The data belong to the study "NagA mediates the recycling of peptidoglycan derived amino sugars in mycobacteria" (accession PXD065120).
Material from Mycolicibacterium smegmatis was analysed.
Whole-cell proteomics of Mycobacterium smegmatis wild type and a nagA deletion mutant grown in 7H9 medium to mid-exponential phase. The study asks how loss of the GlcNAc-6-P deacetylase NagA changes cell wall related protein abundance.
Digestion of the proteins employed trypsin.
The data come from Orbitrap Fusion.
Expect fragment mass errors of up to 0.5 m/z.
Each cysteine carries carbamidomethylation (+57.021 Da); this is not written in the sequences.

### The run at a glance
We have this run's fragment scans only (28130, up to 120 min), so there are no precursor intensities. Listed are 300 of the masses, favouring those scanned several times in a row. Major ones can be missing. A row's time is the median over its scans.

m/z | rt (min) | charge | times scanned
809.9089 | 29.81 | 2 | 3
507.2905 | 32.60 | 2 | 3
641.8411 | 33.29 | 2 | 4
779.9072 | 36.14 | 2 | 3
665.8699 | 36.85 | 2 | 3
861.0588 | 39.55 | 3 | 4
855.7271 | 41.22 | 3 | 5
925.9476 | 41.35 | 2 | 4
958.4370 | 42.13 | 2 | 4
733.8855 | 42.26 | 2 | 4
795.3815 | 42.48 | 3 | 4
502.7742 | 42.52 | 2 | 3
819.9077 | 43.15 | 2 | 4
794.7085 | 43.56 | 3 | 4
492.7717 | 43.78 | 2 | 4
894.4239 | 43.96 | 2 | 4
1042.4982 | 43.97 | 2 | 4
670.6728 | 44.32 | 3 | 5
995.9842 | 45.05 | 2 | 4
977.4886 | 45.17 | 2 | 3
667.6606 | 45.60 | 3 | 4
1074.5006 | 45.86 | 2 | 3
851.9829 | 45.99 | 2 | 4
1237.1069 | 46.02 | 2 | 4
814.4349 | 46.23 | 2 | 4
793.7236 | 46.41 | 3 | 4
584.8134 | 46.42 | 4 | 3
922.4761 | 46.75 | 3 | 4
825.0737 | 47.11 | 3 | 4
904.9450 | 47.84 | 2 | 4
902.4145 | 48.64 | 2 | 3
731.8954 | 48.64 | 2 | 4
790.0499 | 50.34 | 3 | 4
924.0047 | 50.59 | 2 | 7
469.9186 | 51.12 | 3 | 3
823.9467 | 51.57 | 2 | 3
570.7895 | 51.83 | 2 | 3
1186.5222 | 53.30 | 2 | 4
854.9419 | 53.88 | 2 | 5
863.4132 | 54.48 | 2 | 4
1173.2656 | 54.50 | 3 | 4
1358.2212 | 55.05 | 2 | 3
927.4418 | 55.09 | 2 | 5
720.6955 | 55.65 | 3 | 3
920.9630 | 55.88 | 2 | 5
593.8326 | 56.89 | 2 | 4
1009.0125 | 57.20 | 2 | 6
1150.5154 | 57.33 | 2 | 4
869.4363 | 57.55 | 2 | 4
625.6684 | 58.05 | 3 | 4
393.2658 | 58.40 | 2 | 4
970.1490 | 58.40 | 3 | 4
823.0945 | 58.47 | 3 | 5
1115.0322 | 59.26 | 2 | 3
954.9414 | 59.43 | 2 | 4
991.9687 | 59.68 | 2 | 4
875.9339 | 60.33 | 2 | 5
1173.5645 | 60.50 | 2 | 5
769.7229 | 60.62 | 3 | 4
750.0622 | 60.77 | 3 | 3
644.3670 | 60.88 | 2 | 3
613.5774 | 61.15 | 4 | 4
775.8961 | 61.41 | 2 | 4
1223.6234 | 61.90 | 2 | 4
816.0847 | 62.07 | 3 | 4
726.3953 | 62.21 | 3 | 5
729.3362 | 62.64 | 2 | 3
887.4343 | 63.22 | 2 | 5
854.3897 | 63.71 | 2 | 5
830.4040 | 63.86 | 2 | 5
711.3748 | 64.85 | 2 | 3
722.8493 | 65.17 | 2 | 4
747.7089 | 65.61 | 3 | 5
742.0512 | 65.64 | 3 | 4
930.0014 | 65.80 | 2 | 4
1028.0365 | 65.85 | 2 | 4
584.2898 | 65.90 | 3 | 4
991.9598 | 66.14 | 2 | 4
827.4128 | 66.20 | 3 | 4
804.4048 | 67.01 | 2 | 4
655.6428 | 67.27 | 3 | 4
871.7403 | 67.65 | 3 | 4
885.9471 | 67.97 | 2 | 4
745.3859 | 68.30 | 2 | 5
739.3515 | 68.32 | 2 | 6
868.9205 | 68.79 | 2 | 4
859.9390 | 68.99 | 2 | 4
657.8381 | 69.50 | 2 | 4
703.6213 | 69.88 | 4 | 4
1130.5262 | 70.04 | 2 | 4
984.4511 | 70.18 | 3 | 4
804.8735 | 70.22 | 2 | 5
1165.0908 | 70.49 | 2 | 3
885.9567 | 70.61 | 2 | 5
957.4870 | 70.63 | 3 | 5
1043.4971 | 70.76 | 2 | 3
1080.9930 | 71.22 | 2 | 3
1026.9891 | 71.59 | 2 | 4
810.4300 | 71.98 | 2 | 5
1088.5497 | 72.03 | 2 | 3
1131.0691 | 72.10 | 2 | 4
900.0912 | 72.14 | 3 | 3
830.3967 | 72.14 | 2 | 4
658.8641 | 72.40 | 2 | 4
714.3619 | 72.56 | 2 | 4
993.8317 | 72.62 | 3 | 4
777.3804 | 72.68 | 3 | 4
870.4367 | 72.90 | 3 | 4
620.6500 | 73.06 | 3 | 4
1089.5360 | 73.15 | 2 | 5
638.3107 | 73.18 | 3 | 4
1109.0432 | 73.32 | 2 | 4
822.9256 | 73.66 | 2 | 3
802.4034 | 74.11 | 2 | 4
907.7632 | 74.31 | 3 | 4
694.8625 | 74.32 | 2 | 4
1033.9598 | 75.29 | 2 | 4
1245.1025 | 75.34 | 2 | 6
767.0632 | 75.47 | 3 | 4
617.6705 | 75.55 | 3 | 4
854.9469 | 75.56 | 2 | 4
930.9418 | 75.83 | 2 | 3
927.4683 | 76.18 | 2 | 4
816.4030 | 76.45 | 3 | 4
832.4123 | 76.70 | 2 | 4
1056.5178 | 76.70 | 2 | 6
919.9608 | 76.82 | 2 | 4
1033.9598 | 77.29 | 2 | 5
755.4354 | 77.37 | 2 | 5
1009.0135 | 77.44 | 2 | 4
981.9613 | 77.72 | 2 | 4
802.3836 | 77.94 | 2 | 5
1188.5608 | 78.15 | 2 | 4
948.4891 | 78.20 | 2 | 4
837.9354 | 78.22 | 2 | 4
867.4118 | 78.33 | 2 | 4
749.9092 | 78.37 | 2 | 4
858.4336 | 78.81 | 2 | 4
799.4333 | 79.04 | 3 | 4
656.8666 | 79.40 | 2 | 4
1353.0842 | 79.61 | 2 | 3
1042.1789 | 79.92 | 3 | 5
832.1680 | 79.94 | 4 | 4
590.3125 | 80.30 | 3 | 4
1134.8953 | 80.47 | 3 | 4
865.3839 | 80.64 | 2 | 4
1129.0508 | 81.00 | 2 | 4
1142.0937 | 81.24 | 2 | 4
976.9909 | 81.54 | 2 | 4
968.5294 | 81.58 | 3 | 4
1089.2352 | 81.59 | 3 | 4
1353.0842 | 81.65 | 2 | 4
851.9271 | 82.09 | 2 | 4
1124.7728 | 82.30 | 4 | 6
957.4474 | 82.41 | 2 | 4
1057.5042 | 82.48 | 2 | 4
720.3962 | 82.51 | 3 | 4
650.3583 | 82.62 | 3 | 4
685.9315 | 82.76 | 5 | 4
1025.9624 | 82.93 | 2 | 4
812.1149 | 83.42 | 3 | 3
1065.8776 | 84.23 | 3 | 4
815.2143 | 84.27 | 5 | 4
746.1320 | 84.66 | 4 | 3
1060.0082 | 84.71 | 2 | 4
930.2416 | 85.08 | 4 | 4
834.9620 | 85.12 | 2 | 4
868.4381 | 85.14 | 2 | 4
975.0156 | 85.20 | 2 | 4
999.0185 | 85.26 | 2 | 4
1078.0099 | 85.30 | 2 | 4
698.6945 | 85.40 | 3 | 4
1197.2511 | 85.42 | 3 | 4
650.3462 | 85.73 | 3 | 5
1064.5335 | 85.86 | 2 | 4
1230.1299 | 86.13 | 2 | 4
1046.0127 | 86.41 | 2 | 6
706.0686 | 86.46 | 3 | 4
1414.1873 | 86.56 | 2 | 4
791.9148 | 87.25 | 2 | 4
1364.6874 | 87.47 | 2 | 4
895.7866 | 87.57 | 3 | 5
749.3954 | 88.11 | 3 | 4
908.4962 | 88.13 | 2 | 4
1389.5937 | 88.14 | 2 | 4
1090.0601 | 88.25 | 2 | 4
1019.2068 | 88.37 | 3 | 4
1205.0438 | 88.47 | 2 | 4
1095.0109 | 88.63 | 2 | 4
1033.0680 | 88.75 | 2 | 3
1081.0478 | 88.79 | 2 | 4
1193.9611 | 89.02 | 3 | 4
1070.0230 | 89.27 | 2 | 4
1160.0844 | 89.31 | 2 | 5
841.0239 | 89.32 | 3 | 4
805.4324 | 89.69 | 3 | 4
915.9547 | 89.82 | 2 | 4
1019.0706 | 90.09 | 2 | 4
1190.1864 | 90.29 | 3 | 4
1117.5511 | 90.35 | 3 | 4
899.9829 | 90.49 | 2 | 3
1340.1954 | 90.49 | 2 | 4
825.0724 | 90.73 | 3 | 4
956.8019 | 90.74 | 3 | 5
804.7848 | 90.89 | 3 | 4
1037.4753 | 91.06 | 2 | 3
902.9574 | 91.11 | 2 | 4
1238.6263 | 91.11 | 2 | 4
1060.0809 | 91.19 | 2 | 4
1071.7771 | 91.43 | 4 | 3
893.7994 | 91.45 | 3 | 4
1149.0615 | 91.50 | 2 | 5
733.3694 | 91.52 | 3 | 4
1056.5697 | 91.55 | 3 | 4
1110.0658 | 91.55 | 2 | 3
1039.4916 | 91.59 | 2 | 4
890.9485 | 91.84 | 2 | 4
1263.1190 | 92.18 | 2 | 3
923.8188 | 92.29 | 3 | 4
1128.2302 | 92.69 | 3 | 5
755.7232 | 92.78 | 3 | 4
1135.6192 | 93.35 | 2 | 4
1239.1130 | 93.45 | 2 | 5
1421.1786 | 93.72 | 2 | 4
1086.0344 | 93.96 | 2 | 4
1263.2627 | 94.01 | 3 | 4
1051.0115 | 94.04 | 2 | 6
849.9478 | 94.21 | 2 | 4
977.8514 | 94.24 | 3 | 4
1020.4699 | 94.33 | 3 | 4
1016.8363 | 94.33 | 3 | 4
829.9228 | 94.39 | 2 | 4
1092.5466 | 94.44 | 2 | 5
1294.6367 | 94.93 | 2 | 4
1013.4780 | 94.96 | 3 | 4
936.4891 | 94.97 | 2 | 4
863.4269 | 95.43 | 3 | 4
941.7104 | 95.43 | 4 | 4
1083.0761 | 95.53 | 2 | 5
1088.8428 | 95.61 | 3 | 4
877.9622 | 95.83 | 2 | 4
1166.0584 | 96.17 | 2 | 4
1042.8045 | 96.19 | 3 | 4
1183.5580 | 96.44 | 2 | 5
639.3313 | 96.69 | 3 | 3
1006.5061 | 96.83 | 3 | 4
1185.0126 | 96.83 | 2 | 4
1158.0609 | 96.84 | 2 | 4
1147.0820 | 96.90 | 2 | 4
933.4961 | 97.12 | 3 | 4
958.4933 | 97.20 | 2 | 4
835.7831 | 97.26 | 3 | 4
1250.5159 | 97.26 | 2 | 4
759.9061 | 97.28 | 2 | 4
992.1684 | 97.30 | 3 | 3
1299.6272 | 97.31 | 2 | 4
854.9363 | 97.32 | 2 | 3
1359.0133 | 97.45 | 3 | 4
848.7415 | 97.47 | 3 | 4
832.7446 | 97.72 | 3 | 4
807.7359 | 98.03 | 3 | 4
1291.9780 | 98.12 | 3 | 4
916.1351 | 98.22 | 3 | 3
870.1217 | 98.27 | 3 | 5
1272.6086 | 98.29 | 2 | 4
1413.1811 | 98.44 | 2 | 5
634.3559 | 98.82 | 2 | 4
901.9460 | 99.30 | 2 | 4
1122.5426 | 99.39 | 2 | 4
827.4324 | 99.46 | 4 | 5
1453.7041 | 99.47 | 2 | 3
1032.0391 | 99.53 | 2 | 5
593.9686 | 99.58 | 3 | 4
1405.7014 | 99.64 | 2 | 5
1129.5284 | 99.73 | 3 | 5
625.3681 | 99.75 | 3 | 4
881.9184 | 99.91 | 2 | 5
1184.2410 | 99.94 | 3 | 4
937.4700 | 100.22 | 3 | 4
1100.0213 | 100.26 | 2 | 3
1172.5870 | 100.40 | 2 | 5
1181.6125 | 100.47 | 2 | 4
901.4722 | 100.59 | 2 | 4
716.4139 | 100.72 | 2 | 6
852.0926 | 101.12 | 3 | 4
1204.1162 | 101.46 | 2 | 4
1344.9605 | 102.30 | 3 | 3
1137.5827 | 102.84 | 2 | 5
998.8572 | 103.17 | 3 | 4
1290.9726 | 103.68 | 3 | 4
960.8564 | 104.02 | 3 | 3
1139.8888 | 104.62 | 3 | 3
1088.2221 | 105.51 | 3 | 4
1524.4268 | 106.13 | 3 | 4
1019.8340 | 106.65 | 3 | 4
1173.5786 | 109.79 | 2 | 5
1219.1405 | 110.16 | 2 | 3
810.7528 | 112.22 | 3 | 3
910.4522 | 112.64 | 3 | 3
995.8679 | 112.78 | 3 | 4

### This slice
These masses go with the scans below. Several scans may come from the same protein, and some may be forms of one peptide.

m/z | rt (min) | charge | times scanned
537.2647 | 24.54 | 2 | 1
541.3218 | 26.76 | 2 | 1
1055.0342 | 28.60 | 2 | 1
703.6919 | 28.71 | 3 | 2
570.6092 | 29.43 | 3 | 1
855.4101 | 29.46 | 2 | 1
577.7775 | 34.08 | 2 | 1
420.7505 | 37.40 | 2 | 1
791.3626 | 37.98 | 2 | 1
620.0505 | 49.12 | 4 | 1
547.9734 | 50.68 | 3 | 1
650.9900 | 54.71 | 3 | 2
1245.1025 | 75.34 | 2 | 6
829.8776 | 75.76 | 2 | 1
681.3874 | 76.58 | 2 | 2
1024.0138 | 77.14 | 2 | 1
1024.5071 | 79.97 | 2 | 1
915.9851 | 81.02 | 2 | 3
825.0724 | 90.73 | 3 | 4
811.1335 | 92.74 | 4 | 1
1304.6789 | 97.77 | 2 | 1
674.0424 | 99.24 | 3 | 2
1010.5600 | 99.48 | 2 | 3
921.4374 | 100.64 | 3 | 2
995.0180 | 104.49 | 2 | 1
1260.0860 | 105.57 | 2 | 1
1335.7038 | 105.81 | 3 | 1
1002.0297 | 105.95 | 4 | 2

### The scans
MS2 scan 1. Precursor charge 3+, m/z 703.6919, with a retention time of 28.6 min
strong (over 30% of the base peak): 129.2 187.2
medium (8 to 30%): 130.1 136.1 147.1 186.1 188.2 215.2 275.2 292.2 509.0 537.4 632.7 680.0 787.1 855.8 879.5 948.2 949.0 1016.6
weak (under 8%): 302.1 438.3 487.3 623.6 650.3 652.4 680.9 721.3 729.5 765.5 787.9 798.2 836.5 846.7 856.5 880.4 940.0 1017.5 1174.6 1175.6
First choice: TIGKDGEYASAHNLDVYKK
Estimated confidence: near certain
Alternative assignments: -
From: Short-chain dehydrogenase/reductase SDR (MSMEI_0209, I7F4Z3)
Fragment ions:
- y1-H2O, 129.2
- immonium Y, 136.1
- y1, 147.1
- a2, 187.2
- b2, 215.2
- y2, 275.2
- y3, 438.3
- a5, 487.3
- y8++, 509.0
- y4, 537.4
- y11++, 623.6
- y17+++, 632.7
- y5, 652.4
- b14++, 729.5
- y6, 765.5
- b15++, 787.1
- y14++, 798.2
- y15++, 855.8
- y7, 879.5
- y7 iso1, 880.4
- y17++, 948.2
- y8, 1016.6
- y8 iso1, 1017.5
- y10, 1174.6
- y10 iso1, 1175.6

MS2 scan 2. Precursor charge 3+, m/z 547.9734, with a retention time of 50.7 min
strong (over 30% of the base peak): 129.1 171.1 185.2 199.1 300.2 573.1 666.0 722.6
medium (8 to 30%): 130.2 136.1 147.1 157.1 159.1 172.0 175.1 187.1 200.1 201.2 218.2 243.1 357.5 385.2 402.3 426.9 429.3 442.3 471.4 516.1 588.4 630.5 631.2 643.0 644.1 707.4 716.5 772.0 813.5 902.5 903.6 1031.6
First choice: VVIADLQ(+0.98)ADKGEALAK
Estimated confidence: near certain
Alternative assignments: -
From: Short-chain dehydrogenase/reductase SDR (MSMEI_0209, I7F4Z3)
Fragment ions:
- y1-H2O, 129.1
- y1, 147.1
- a2, 171.1
- b2, 199.1
- y2, 218.2
- y4-NH3, 385.2
- y4, 402.3
- y11++, 573.1
- y6, 588.4
- y12++, 630.5
- y13++, 666.0
- y7, 716.5
- y14++, 722.6
- y15++, 772.0
- y8-H2O, 813.5
- y9, 902.5
- y9 iso1, 903.6
- y10, 1031.6

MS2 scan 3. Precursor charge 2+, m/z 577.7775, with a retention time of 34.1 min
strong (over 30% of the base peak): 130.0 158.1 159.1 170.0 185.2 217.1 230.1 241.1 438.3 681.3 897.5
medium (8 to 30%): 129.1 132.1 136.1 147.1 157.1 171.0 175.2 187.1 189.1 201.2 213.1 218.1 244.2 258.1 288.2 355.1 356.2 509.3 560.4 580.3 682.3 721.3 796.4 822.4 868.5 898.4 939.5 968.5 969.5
First choice: WATDTAAGYAK
Estimated confidence: near certain
Alternative assignments: -
From: Acyl-CoA dehydrogenase FadE6 (fadE6, I7FDS5)
Fragment ions:
- y1-H2O, 129.1
- y1-NH3, 130.0
- immonium Y, 136.1
- y1, 147.1
- y2-NH3, 201.2
- y2, 218.1
- a2, 230.1
- b2, 258.1
- y4, 438.3
- y5, 509.3
- y6, 580.3
- y7, 681.3
- y8, 796.4
- y9, 897.5
- y9 iso1, 898.4
- y10, 968.5
- y10 iso1, 969.5

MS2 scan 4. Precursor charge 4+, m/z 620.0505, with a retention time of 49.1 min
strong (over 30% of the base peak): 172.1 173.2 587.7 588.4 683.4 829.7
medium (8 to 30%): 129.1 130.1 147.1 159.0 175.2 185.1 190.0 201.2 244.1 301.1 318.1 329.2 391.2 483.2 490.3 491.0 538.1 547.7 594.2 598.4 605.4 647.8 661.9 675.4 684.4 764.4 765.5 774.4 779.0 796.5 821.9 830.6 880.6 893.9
First choice: DGQFDQIEQNHAGQLIAEGHAAK
Estimated confidence: very likely
Alternative assignments: -
From: Acyl-CoA dehydrogenase FadE6 (fadE6, I7FDS5)
Fragment ions:
- y1-H2O, 129.1
- y1, 147.1
- b2, 173.2
- y2-NH3, 201.2
- b3, 301.1
- y5, 483.2
- y11++, 547.7
- b10++, 588.4
- b11-H2O++, 647.8
- y7, 683.4
- y7 iso1, 684.4
- y8, 796.5
- y17++, 893.9

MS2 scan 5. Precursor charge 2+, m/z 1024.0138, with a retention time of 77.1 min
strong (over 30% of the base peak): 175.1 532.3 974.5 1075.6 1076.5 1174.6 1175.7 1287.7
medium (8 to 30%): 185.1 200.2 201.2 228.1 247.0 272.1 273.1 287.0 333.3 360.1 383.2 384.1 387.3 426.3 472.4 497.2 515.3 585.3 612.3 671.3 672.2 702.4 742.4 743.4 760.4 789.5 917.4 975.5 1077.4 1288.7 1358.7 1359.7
First choice: MDINGASAIVTGGASGIGAASAR
Estimated confidence: near certain
Alternative assignments: -
From: Short-chain dehydrogenase/reductase SDR (MSMEI_0209, I7F4Z3)
Fragment ions:
- y1, 175.1
- y2-H2O, 228.1
- b2, 247.0
- y3, 333.3
- b3, 360.1
- y4-NH3, 387.3
- y6-NH3, 515.3
- y6, 532.3
- b6-NH3, 585.3
- b7-H2O, 671.3
- y8, 702.4
- b8-H2O, 742.4
- b8-NH3, 743.4
- b8, 760.4
- y9, 789.5
- y11, 917.4
- y12, 974.5
- y12 iso1, 975.5
- y13, 1075.6
- y13 iso1, 1076.5
- y14, 1174.6
- y14 iso1, 1175.7
- y15, 1287.7
- y15 iso1, 1288.7
- y16, 1358.7
- y16 iso1, 1359.7

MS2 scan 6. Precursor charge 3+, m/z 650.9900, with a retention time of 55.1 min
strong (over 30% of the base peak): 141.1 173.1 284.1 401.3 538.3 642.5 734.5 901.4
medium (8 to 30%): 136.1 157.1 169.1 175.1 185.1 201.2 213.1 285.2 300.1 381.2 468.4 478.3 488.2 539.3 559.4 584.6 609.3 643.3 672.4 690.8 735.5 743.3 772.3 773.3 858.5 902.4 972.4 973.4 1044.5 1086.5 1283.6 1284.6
First choice: SLPADPSPTLAEYAHPER
Estimated confidence: near certain
Alternative assignments: -
From: Sulfurtransferase (MSMEG_1809, A0QTE3)
Fragment ions:
- immonium Y, 136.1
- y1-H2O, 157.1
- a2, 173.1
- y1, 175.1
- b4++, 185.1
- b2 or y3++, 201.2
- y3, 401.3
- y4, 538.3
- y5, 609.3
- y11++, 642.5
- y13++, 734.5
- y6, 772.3
- y7, 901.4
- y7 iso1, 902.4
- y8, 972.4
- y8 iso1, 973.4
- y11, 1283.6
- y11 iso1, 1284.6

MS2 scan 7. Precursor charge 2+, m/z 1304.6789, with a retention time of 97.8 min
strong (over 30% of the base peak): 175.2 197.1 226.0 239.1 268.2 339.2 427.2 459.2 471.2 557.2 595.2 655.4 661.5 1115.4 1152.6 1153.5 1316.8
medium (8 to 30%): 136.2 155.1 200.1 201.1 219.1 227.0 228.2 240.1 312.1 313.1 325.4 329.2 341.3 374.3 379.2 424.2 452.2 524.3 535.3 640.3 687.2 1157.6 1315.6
First choice: PGLAIVESDEDVLLYDTGHIPGAVK
Estimated confidence: very likely
Alternative assignments: -
From: Sulfurtransferase (MSMEG_1809, A0QTE3)
Fragment ions:
- immonium Y, 136.2
- b2, 155.1
- y2-H2O, 228.2
- b3, 268.2
- b4, 339.2
- y4, 374.3
- a5, 424.2
- b5, 452.2
- y5, 471.2
- y11, 1157.6

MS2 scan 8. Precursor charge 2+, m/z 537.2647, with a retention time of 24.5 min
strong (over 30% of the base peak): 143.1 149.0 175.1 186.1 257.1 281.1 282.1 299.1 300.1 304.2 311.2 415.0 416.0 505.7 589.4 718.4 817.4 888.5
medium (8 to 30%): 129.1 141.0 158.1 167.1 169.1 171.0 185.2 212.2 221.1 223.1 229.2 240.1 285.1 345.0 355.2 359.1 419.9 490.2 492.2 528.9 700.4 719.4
First choice: ANAVEVADER
Estimated confidence: near certain
Alternative assignments: -
From: Acyl-CoA dehydrogenase FadE6 (fadE6, I7FDS5)
Fragment ions:
- a2 or y1-NH3, 158.1
- b2-NH3, 169.1
- y1, 175.1
- b2, 186.1
- a3, 229.2
- b3-NH3, 240.1
- b3, 257.1
- y2, 304.2
- y4, 490.2
- y5, 589.4
- y6-H2O, 700.4
- y6, 718.4
- y6 iso1, 719.4
- y7, 817.4
- y8, 888.5

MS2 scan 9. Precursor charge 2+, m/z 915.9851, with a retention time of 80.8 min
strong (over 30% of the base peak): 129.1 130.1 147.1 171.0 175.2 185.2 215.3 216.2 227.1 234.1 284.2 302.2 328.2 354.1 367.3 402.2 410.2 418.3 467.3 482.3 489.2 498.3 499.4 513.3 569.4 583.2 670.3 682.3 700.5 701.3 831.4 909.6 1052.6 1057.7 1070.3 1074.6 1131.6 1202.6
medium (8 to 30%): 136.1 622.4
First choice: STLLTLAGGDAMPNAAISK
Estimated confidence: near certain
Alternative assignments: -
From: Acyl-CoA dehydrogenase FadE6 (fadE6, I7FDS5)
Fragment ions:
- y1-H2O, 129.1
- y1, 147.1
- b2-H2O, 171.0
- y2, 234.1
- b3-H2O, 284.2
- b3, 302.2
- y4, 418.3
- y5, 489.2
- b5-H2O, 498.3
- y7 or b7, 700.5
- y8, 831.4
- y11, 1074.6
- y12 or b12, 1131.6
- y13, 1202.6

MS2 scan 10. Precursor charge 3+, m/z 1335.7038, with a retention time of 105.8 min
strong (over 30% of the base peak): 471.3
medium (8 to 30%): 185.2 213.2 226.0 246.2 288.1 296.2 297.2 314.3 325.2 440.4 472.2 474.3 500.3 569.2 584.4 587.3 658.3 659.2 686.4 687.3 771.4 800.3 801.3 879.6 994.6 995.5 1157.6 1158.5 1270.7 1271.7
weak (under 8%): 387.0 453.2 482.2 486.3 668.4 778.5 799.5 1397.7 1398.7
First choice: LVTADWLASNLGRPGLAIVESDEDVLLYDTGHIPGAVK
Estimated confidence: very likely
Alternative assignments: -
From: Sulfurtransferase (MSMEG_1809, A0QTE3)
Fragment ions:
- a2, 185.2
- b2, 213.2
- y2, 246.2
- b3-H2O, 296.2
- b3, 314.3
- y9++, 440.4
- y5-H2O, 453.2
- y5, 471.3
- y5 iso1, 472.2
- b5-H2O, 482.2
- b5, 500.3
- y6, 584.4
- b6-H2O, 668.4
- b6, 686.4
- y8, 778.5
- b7, 799.5
- y9, 879.6
- y10, 994.6
- y10 iso1, 995.5
- y11, 1157.6
- y11 iso1, 1158.5
- y12, 1270.7
- y12 iso1, 1271.7
- b13, 1397.7
- b13 iso1, 1398.7

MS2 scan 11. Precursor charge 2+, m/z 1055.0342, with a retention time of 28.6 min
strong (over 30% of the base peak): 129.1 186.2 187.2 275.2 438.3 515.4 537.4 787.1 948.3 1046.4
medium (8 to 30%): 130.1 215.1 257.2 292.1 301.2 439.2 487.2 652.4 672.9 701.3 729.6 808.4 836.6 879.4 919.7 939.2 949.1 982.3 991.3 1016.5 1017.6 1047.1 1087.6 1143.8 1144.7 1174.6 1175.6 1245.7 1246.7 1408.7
Same neutral mass as scan 1, in a different charge state and at about the same time. Shared peaks include that scan's y2, y3, y4, y5, y7, y8, y10 and y17++.
First choice: TIGKDGEYASAHNLDVYKK
Estimated confidence: near certain
Alternative assignments: -
From: Short-chain dehydrogenase/reductase SDR (MSMEI_0209, I7F4Z3)
Fragment ions:
- y1-H2O, 129.1
- a2, 187.2
- b2, 215.1
- y2-H2O, 257.2
- y2, 275.2
- y3, 438.3
- y3 iso1, 439.2
- a5, 487.2
- b5, 515.4
- y4, 537.4
- y5, 652.4
- b13++, 672.9
- b7, 701.3
- b14++, 729.6
- b15++, 787.1
- b16++, 836.6
- y7, 879.4
- y16++, 919.7
- y17-H2O++, 939.2
- y17++, 948.3
- y8, 1016.5
- y8 iso1, 1017.6
- p-H2O++, 1046.4
- y9, 1087.6
- y10, 1174.6
- y10 iso1, 1175.6
- y11, 1245.7
- y11 iso1, 1246.7
- y12, 1408.7

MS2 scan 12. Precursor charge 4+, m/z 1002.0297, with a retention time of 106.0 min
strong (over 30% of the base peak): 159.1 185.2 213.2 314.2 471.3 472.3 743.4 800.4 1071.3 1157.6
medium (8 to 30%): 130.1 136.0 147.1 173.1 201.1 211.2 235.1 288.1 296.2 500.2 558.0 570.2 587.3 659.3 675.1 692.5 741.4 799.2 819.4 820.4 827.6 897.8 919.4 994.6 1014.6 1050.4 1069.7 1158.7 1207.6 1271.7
Same neutral mass as scan 10, in a different charge state and at about the same time. The peaks in common include scan 10's b2, b3, b5, y5, y10 and y11.
First choice: LVTADWLASNLGRPGLAIVESDEDVLLYDTGHIPGAVK
Estimated confidence: very likely
Alternative assignments: -
From: Sulfurtransferase (MSMEG_1809, A0QTE3)
Fragment ions:
- y1-NH3, 130.1
- immonium Y, 136.0
- y1, 147.1
- immonium W, 159.1
- a2, 185.2
- b2, 213.2
- b3-H2O, 296.2
- b3, 314.2
- y5, 471.3
- y5 iso1, 472.3
- b5, 500.2
- y13++, 692.5
- b7 or y15++, 799.2
- y10, 994.6
- y31+++, 1069.7
- b10, 1071.3
- y11, 1157.6
- y11 iso1, 1158.7
- y34+++, 1207.6

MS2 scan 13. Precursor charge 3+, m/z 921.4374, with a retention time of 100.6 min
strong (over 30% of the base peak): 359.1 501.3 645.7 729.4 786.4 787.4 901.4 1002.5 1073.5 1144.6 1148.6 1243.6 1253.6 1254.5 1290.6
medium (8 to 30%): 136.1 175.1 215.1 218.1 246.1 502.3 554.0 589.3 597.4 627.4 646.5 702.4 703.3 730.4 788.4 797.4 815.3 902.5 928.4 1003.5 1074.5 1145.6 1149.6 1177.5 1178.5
First choice: SRAELEELYGFLTPDDETVVYCR
Estimated confidence: very likely
Alternative assignments: -
From: Sulfurtransferase (MSMEG_1809, A0QTE3)
Fragment ions:
- immonium Y, 136.1
- y1, 175.1
- y4, 597.4
- y10++, 627.4
- y6, 797.4
- b7, 815.3
- b8, 928.4
- b9-H2O, 1073.5
- b9-H2O iso1, 1074.5
- b10, 1148.6
- b10 iso1, 1149.6
- y10, 1253.6
- y10 iso1, 1254.5

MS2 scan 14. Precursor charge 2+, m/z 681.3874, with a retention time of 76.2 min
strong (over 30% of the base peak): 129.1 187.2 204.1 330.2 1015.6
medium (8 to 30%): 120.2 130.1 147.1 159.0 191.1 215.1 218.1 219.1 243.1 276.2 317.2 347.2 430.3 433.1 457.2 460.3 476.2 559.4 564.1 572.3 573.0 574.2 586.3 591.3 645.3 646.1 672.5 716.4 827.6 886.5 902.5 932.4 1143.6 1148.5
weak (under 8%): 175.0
First choice: AFKEDVLEILGK
Estimated confidence: near certain
Alternative assignments: -
From: Sulfurtransferase (MSMEG_1809, A0QTE3)
Fragment ions:
- immonium F, 120.2
- y1-H2O, 129.1
- y1, 147.1
- y2-NH3, 187.2
- a2, 191.1
- y2, 204.1
- b2, 219.1
- y3, 317.2
- b3-NH3, 330.2
- b3, 347.2
- y4, 430.3
- b4, 476.2
- y5, 559.4
- y10++, 572.3
- b5-NH3, 574.2
- b5, 591.3
- y6, 672.5
- y8, 886.5
- b8, 932.4
- y9, 1015.6
- y10, 1143.6

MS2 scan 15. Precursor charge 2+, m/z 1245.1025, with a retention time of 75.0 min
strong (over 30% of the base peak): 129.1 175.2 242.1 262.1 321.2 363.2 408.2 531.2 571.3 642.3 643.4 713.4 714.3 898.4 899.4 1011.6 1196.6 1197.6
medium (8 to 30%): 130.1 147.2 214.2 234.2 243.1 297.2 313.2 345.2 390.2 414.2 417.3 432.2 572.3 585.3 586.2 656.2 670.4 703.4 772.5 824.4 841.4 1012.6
First choice: GAIVNM(+15.99)TSVAAFDGQIGQAAYSSSK
Estimated confidence: near certain
Alternative assignments: -
From: Short-chain dehydrogenase/reductase SDR (MSMEI_0209, I7F4Z3)
Fragment ions:
- b2, 129.1
- y1, 147.2
- a3, 214.2
- y2, 234.2
- b3, 242.1
- a4, 313.2
- y3, 321.2
- y4-H2O, 390.2
- y4, 408.2
- y5, 571.3
- y5 iso1, 572.3
- b6-NH3, 585.3
- y6, 642.3
- y6 iso1, 643.4
- y13++, 656.2
- b7, 703.4
- y7, 713.4
- y8-NH3, 824.4
- y8, 841.4
- y9, 898.4
- y9 iso1, 899.4
- y10, 1011.6
- y10 iso1, 1012.6
- y12, 1196.6

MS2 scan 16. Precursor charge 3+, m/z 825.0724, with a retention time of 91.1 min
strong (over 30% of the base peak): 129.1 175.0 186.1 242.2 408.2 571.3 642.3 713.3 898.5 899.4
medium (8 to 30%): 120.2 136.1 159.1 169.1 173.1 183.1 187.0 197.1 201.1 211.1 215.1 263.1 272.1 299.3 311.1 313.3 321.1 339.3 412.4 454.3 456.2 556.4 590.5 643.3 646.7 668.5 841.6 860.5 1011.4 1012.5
Compared with scan 15, the neutral mass is about 16.00 Da lighter. The peaks in common include scan 15's b3, y3, y4, y5, y6, y7, y9 and y10.
First choice: GAIVNMTSVAAFDGQIGQAAYSSSK
Estimated confidence: very likely
Alternative assignments: -
From: Short-chain dehydrogenase/reductase SDR (MSMEI_0209, I7F4Z3)
Fragment ions:
- immonium F, 120.2
- b2 or y1-H2O, 129.1
- immonium Y, 136.1
- b3, 242.2
- a4, 313.3
- y3, 321.1
- y4, 408.2
- y5, 571.3
- y6, 642.3
- y6 iso1, 643.3
- y7, 713.3
- y8 or y17-H2O++, 841.6
- y9, 898.5
- y9 iso1, 899.4
- y10, 1011.4
- y10 iso1, 1012.5

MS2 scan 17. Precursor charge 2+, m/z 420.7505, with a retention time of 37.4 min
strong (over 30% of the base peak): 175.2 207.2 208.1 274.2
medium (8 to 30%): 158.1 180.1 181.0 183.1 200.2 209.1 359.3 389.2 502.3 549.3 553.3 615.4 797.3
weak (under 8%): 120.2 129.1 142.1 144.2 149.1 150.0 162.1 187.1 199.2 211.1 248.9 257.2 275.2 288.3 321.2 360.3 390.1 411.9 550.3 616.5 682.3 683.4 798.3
First choice: QPLIDVR
Estimated confidence: near certain
Alternative assignments: -
From: Sulfurtransferase (MSMEG_1809, A0QTE3)
Fragment ions:
- y1-NH3, 158.1
- y1, 175.2
- y2-NH3, 257.2
- y2, 274.2
- b3-H2O, 321.2
- y3, 389.2
- y3 iso1, 390.1
- p-H2O++, 411.9
- y4, 502.3
- b5-H2O, 549.3
- y5, 615.4
- y5 iso1, 616.5

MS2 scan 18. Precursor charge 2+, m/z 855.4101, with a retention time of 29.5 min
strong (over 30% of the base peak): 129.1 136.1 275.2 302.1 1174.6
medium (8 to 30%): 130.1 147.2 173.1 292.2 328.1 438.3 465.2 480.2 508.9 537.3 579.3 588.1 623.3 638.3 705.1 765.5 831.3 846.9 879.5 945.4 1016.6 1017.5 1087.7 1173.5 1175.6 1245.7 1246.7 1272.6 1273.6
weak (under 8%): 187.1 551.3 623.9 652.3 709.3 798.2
Relative to scan 11, this peptide measures about 399.25 Da lighter. The peaks in common include that scan's y3, y4, y5, y7, y8, y9, y10 and y11. Moved by the same mass: scan 11's b7 to 302.1 (b3 here).
First choice: DGEYASAHNLDVYKK
Estimated confidence: near certain
Alternative assignments: -
From: Short-chain dehydrogenase/reductase SDR (MSMEI_0209, I7F4Z3)
Fragment ions:
- y1-H2O, 129.1
- immonium Y, 136.1
- y1, 147.2
- b2, 173.1
- y2, 275.2
- b3, 302.1
- y3, 438.3
- b4, 465.2
- y8++, 508.9
- y4, 537.3
- y10++, 588.1
- b6 or y11++, 623.3
- y5, 652.3
- y12++, 705.1
- b13-H2O++, 709.3
- y6, 765.5
- y14++, 798.2
- b8, 831.3
- y7, 879.5
- b9, 945.4
- y8, 1016.6
- y8 iso1, 1017.5
- y9, 1087.7
- b11, 1173.5
- y10, 1174.6
- y10 iso1, 1175.6
- y11, 1245.7
- y11 iso1, 1246.7
- b12, 1272.6
- b12 iso1, 1273.6

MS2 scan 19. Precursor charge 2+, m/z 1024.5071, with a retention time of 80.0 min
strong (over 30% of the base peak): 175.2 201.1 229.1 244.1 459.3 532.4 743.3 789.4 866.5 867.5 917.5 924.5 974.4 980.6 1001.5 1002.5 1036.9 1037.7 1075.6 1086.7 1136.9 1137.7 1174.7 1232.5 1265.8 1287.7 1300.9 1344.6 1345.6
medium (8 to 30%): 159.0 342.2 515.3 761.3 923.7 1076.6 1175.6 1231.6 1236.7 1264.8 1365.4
Against scan 5, the neutral mass is about 0.99 Da heavier. Recurring here: scan 5's y1, y6, y9, y11, y12, y13, y14 and y15.
First choice: MDIN(+0.98)GASAIVTGGASGIGAASAR
Estimated confidence: likely
Alternative assignments: -
From: Short-chain dehydrogenase/reductase SDR (MSMEI_0209, I7F4Z3), if the peptide is right
Fragment ions:
- y1, 175.2
- b2-H2O, 229.1
- b3-H2O, 342.2
- y11++, 459.3
- b5-NH3, 515.3
- y6, 532.4
- b8-H2O, 743.3
- b8, 761.3
- y9, 789.4
- y11, 917.5
- y12, 974.4
- y13, 1075.6
- y13 iso1, 1076.6
- y14, 1174.7
- y14 iso1, 1175.6
- a14, 1231.6
- y15, 1287.7

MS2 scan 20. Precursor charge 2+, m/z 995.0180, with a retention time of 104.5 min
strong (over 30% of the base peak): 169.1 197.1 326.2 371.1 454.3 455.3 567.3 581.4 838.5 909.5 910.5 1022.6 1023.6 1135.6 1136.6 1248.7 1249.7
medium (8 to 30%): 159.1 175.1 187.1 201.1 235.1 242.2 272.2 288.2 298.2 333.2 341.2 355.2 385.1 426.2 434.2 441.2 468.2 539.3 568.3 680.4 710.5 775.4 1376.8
First choice: DATPVEQIIIAQEFTTGR
Estimated confidence: near certain
Alternative assignments: -
From: Acyl-CoA dehydrogenase FadE6 (fadE6, I7FDS5)
Fragment ions:
- a2, 159.1
- b2-H2O, 169.1
- y1, 175.1
- b2, 187.1
- b3, 288.2
- y3, 333.2
- b4, 385.1
- y4, 434.2
- y5, 581.4
- y6, 710.5
- y7, 838.5
- y8, 909.5
- y8 iso1, 910.5
- y9, 1022.6
- y9 iso1, 1023.6
- y10, 1135.6
- y10 iso1, 1136.6
- y11, 1248.7
- y11 iso1, 1249.7
- y12, 1376.8

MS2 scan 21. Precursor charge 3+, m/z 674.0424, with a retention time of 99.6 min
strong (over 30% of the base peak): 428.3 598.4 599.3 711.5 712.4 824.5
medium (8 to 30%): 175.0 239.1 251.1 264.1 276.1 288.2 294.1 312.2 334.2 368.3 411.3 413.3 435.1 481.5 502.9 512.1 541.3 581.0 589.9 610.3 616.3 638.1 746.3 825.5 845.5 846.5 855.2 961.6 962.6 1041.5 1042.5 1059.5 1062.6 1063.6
First choice: SSHTWFVLTHLLGLPGVR
Estimated confidence: near certain
Alternative assignments: -
From: Sulfurtransferase (MSMEG_1809, A0QTE3)
Fragment ions:
- b2 or y1, 175.0
- b3-H2O, 294.1
- b3, 312.2
- y4-NH3, 411.3
- b4, 413.3
- y4, 428.3
- y9++, 481.5
- y5, 541.3
- b10-H2O++, 589.9
- y6, 598.4
- y6 iso1, 599.3
- y16+++ or b17+++, 616.3
- y12++, 638.1
- y7, 711.5
- y7 iso1, 712.4
- b6, 746.3
- y8, 824.5
- y8 iso1, 825.5
- b15++ or b7, 845.5
- y15++, 855.2
- y9, 961.6
- y9 iso1, 962.6
- b9, 1059.5
- y10, 1062.6
- y10 iso1, 1063.6

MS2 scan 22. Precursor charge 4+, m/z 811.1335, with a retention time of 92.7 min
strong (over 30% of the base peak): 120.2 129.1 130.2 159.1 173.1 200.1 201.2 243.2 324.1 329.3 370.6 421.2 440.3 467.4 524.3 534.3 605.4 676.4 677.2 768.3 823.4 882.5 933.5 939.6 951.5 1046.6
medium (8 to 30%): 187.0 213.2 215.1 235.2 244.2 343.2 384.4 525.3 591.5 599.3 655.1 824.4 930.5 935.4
First choice: IDWHTDLNDPHVRDYINGEQFAALMDR
Estimated confidence: very likely
Alternative assignments: -
From: Sulfurtransferase (MSMEG_1809, A0QTE3)
Fragment ions:
- immonium F, 120.2
- immonium W, 159.1
- y3, 421.2
- y4, 534.3
- y5, 605.4
- y6, 676.4
- y6 iso1, 677.2
- b6, 768.3
- y7, 823.4
- y7 iso1, 824.4
- b15-H2O++, 930.5
- b15++, 939.6
- y8, 951.5

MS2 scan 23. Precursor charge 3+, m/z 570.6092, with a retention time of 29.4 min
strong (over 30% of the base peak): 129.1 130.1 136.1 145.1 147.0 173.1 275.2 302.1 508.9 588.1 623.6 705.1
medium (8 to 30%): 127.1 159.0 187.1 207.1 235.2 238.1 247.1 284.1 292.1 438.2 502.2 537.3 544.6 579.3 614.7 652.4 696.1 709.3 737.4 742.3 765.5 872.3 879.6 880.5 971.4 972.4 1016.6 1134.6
Same neutral mass as scan 18, in a different charge state and at about the same time. Shared peaks include that scan's y4, y5, y6, y7, y8, y8++, y10++ and y12++.
First choice: DGEYASAHNLDVYKK
Estimated confidence: near certain
Alternative assignments: -
From: Short-chain dehydrogenase/reductase SDR (MSMEI_0209, I7F4Z3)
Fragment ions:
- y1-H2O, 129.1
- immonium Y, 136.1
- a2, 145.1
- y1, 147.0
- b2, 173.1
- y2, 275.2
- b3-H2O, 284.1
- b3, 302.1
- y3, 438.2
- y8++, 508.9
- y4, 537.3
- y9++, 544.6
- y10++, 588.1
- y11++, 623.6
- y5, 652.4
- y12-H2O++, 696.1
- y12++, 705.1
- b13-H2O++, 709.3
- y6, 765.5
- y7, 879.6
- y7 iso1, 880.5
- y8, 1016.6

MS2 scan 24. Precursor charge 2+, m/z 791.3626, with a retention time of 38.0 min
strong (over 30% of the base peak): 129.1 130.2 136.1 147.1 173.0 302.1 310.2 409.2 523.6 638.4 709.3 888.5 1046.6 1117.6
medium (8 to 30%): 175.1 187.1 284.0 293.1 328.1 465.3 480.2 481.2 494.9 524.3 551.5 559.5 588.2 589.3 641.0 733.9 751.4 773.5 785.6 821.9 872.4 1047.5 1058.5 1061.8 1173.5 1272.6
Compared with scan 18, this peptide measures about 128.10 Da lighter. Shared peaks include scan 18's b2, b3, b4, b11, b12 and y1. Shifted by that mass: that scan's y3 to 310.2 (y2 here), y4 to 409.2 (y3 here), y5 to 524.3 (y4 here), y7 to 751.4 (y6 here), y8 to 888.5 (y7 here).
First choice: DGEYASAHNLDVYK
Estimated confidence: near certain
Alternative assignments: -
From: Short-chain dehydrogenase/reductase SDR (MSMEI_0209, I7F4Z3)
Fragment ions:
- y1-H2O, 129.1
- immonium Y, 136.1
- y1, 147.1
- b2, 173.0
- b3-H2O, 284.0
- y2-NH3, 293.1
- b3, 302.1
- y2, 310.2
- y3, 409.2
- b4, 465.3
- y8++, 480.2
- y9++, 523.6
- y4, 524.3
- y10++, 559.5
- y11++, 641.0
- y13++, 733.9
- y6, 751.4
- y7, 888.5
- y9, 1046.6
- y9 iso1, 1047.5
- b10, 1058.5
- y10, 1117.6
- b11, 1173.5
- b12, 1272.6

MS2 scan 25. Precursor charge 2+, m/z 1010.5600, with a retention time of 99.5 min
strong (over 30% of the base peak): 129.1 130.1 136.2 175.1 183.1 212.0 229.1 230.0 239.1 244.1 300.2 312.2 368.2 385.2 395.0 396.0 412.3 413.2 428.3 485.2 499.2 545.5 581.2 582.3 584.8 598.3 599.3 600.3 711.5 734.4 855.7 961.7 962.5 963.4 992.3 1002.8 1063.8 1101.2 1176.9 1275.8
Same neutral mass as scan 21, at another charge and at about the same time. Shared peaks include scan 21's b3, b4, y4, y6, y7 and y9.
First choice: SSHTWFVLTHLLGLPGVR
Estimated confidence: very likely
Alternative assignments: -
From: Sulfurtransferase (MSMEG_1809, A0QTE3)
Fragment ions:
- y1 or b2, 175.1
- b3, 312.2
- a4, 385.2
- b4, 413.2
- y4, 428.3
- y6, 598.3
- y7, 711.5
- y9, 961.7

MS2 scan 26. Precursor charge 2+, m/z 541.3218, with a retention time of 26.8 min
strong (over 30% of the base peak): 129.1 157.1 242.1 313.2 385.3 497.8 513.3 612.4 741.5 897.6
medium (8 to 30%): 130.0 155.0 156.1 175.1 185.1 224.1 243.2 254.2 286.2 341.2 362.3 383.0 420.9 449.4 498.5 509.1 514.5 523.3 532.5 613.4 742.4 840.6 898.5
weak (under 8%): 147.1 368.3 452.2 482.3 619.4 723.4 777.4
First choice: SPGVEVKPLR
Estimated confidence: near certain
Alternative assignments: -
From: Acyl-CoA dehydrogenase FadE6 (fadE6, I7FDS5)
Fragment ions:
- a2, 157.1
- y1, 175.1
- b2, 185.1
- b3-H2O, 224.1
- b3, 242.1
- a4, 313.2
- b4, 341.2
- y6-H2O++, 362.3
- y3-NH3, 368.3
- y3, 385.3
- y7++, 420.9
- y8++, 449.4
- b5-H2O, 452.2
- y9++, 497.8
- y4, 513.3
- y4 iso1, 514.5
- p-H2O++, 532.5
- y5, 612.4
- y5 iso1, 613.4
- y6-H2O, 723.4
- y6, 741.5
- y6 iso1, 742.4
- b8-NH3, 777.4
- y7, 840.6
- y8, 897.6
- y8 iso1, 898.5

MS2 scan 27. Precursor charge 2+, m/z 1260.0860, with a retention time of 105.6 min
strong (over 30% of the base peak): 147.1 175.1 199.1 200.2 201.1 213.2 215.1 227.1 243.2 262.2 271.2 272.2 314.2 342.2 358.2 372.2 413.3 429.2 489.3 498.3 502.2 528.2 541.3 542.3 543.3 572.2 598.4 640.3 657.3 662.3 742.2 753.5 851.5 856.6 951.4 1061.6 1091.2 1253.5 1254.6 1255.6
Against scan 13, the neutral mass is about 243.13 Da lighter. Shared peaks include that scan's y1 and y10. Shifted by that mass: that scan's b7 to 572.2 (b5 here).
First choice: AELEELYGFLTPDDETVVYCR
Estimated confidence: very likely
Alternative assignments: -
From: Sulfurtransferase (MSMEG_1809, A0QTE3)
Fragment ions:
- y1, 175.1
- b3, 314.2
- y3, 498.3
- b5, 572.2
- a6, 657.3
- y10, 1253.5

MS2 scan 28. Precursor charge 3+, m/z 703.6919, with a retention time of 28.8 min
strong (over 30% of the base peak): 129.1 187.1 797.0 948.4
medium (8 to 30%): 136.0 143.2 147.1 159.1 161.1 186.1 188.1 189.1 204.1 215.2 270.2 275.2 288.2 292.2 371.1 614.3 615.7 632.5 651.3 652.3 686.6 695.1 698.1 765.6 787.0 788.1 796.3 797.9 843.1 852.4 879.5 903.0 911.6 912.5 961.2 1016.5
The same precursor as scan 1 and at about the same time. Recurring here: scan 1's y1, y2, y5, y6, y7, y8, y17++ and y17+++.
First choice: TIGKDGEYASAHNLDVYKK
Estimated confidence: near certain
Alternative assignments: -
From: Short-chain dehydrogenase/reductase SDR (MSMEI_0209, I7F4Z3)
Fragment ions:
- y1-H2O, 129.1
- immonium Y, 136.0
- y1, 147.1
- a2, 187.1
- b2, 215.2
- y2, 275.2
- b12++, 615.7
- y17+++, 632.5
- y5, 652.3
- y6, 765.6
- b15++, 787.0
- y7, 879.5
- y17++, 948.4
- y8, 1016.5

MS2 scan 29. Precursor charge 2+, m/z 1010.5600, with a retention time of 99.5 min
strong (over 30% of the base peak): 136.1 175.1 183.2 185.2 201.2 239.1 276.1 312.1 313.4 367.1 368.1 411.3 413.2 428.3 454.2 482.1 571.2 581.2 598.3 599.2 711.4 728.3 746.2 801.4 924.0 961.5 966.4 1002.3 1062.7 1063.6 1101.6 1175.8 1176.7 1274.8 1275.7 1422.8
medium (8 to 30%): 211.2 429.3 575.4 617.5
The same precursor as scan 25 and at about the same time. The peaks in common include that scan's b3, b4, y4, y6, y7 and y9.
First choice: SSHTWFVLTHLLGLPGVR
Estimated confidence: near certain
Alternative assignments: -
From: Sulfurtransferase (MSMEG_1809, A0QTE3)
Fragment ions:
- y1 or b2, 175.1
- b3, 312.1
- b4, 413.2
- y4, 428.3
- y4 iso1, 429.3
- a5, 571.2
- b5-H2O, 581.2
- y6, 598.3
- b5, 599.2
- y7, 711.4
- b6-H2O, 728.3
- b6, 746.2
- y9, 961.5
- y10, 1062.7
- y10 iso1, 1063.6
- y11, 1175.8
- y11 iso1, 1176.7
- y12, 1274.8
- b12, 1422.8

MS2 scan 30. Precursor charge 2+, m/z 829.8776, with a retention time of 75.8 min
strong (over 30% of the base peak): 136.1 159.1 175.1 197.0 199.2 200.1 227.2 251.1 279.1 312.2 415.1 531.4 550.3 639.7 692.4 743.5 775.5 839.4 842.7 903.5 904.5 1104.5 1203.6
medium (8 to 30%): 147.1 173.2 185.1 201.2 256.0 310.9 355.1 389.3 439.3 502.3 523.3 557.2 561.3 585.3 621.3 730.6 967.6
First choice: DYINGEQFAALM(+15.99)DR
Estimated confidence: near certain
Alternative assignments: -
From: Sulfurtransferase (MSMEG_1809, A0QTE3)
Fragment ions:
- immonium Y, 136.1
- y1, 175.1
- a2, 251.1
- b2, 279.1
- y4, 550.3
- y5, 621.3
- y6 or b6, 692.4
- y7, 839.4
- y8 or b8, 967.6

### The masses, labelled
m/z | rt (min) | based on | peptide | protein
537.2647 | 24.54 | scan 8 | ANAVEVADER | fadE6
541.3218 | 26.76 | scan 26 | SPGVEVKPLR | fadE6
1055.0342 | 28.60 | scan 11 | TIGKDGEYASAHNLDVYKK | Short-chain dehydrogenase/reductase SDR (I7F4Z3)
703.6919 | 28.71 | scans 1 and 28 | TIGKDGEYASAHNLDVYKK | Short-chain dehydrogenase/reductase SDR (I7F4Z3)
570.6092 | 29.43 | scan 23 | DGEYASAHNLDVYKK | Short-chain dehydrogenase/reductase SDR (I7F4Z3)
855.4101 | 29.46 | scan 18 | DGEYASAHNLDVYKK | Short-chain dehydrogenase/reductase SDR (I7F4Z3)
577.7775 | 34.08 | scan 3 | WATDTAAGYAK | fadE6
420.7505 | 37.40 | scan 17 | QPLIDVR | Sulfurtransferase (A0QTE3)
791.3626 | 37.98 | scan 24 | DGEYASAHNLDVYK | Short-chain dehydrogenase/reductase SDR (I7F4Z3)
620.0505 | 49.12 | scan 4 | DGQFDQIEQNHAGQLIAEGHAAK | fadE6
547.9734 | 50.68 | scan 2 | VVIADLQ(+0.98)ADKGEALAK | Short-chain dehydrogenase/reductase SDR (I7F4Z3)
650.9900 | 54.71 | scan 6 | SLPADPSPTLAEYAHPER | Sulfurtransferase (A0QTE3)
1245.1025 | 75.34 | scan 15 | GAIVNM(+15.99)TSVAAFDGQIGQAAYSSSK | Short-chain dehydrogenase/reductase SDR (I7F4Z3)
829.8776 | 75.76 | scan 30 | DYINGEQFAALM(+15.99)DR | Sulfurtransferase (A0QTE3)
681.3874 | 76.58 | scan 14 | AFKEDVLEILGK | Sulfurtransferase (A0QTE3)
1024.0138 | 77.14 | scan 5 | MDINGASAIVTGGASGIGAASAR | Short-chain dehydrogenase/reductase SDR (I7F4Z3)
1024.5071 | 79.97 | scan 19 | MDIN(+0.98)GASAIVTGGASGIGAASAR (uncertain) | Short-chain dehydrogenase/reductase SDR (I7F4Z3), if the peptide is right
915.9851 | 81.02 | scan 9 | STLLTLAGGDAMPNAAISK | fadE6
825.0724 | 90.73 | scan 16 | GAIVNMTSVAAFDGQIGQAAYSSSK | Short-chain dehydrogenase/reductase SDR (I7F4Z3)
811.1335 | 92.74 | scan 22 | IDWHTDLNDPHVRDYINGEQFAALMDR | Sulfurtransferase (A0QTE3)
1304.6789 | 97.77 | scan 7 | PGLAIVESDEDVLLYDTGHIPGAVK | Sulfurtransferase (A0QTE3)
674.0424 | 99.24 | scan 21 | SSHTWFVLTHLLGLPGVR | Sulfurtransferase (A0QTE3)
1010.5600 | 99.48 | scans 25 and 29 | SSHTWFVLTHLLGLPGVR | Sulfurtransferase (A0QTE3)
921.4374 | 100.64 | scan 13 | SRAELEELYGFLTPDDETVVYCR | Sulfurtransferase (A0QTE3)
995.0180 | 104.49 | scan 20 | DATPVEQIIIAQEFTTGR | fadE6
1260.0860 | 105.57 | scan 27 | AELEELYGFLTPDDETVVYCR | Sulfurtransferase (A0QTE3)
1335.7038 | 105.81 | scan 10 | LVTADWLASNLGRPGLAIVESDEDVLLYDTGHIPGAVK | Sulfurtransferase (A0QTE3)
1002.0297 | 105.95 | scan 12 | LVTADWLASNLGRPGLAIVESDEDVLLYDTGHIPGAVK | Sulfurtransferase (A0QTE3)

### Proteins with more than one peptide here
- Scans 1, 2, 5, 11, 15, 16, 18, 23, 24 and 28: 6 peptides of Short-chain dehydrogenase/reductase SDR (MSMEI_0209, I7F4Z3). These scans cover residues 1-23, 32-47, 92-110 and 142-166 of its 258 residues. Scan 19 may belong here too.
- Scans 3, 4, 8, 9, 20 and 26: 6 peptides of Acyl-CoA dehydrogenase FadE6 (fadE6, I7FDS5). These scans cover residues 195-204, 232-242, 419-436, 545-554, 619-641 and 647-665 of its 734 residues.
- Scans 6, 7, 10, 12, 13, 14, 17, 21, 22, 25, 27, 29 and 30: 10 peptides of Sulfurtransferase (MSMEG_1809, A0QTE3). These scans cover residues 2-84, 160-178, 224-246 and 251-268 of its 295 residues.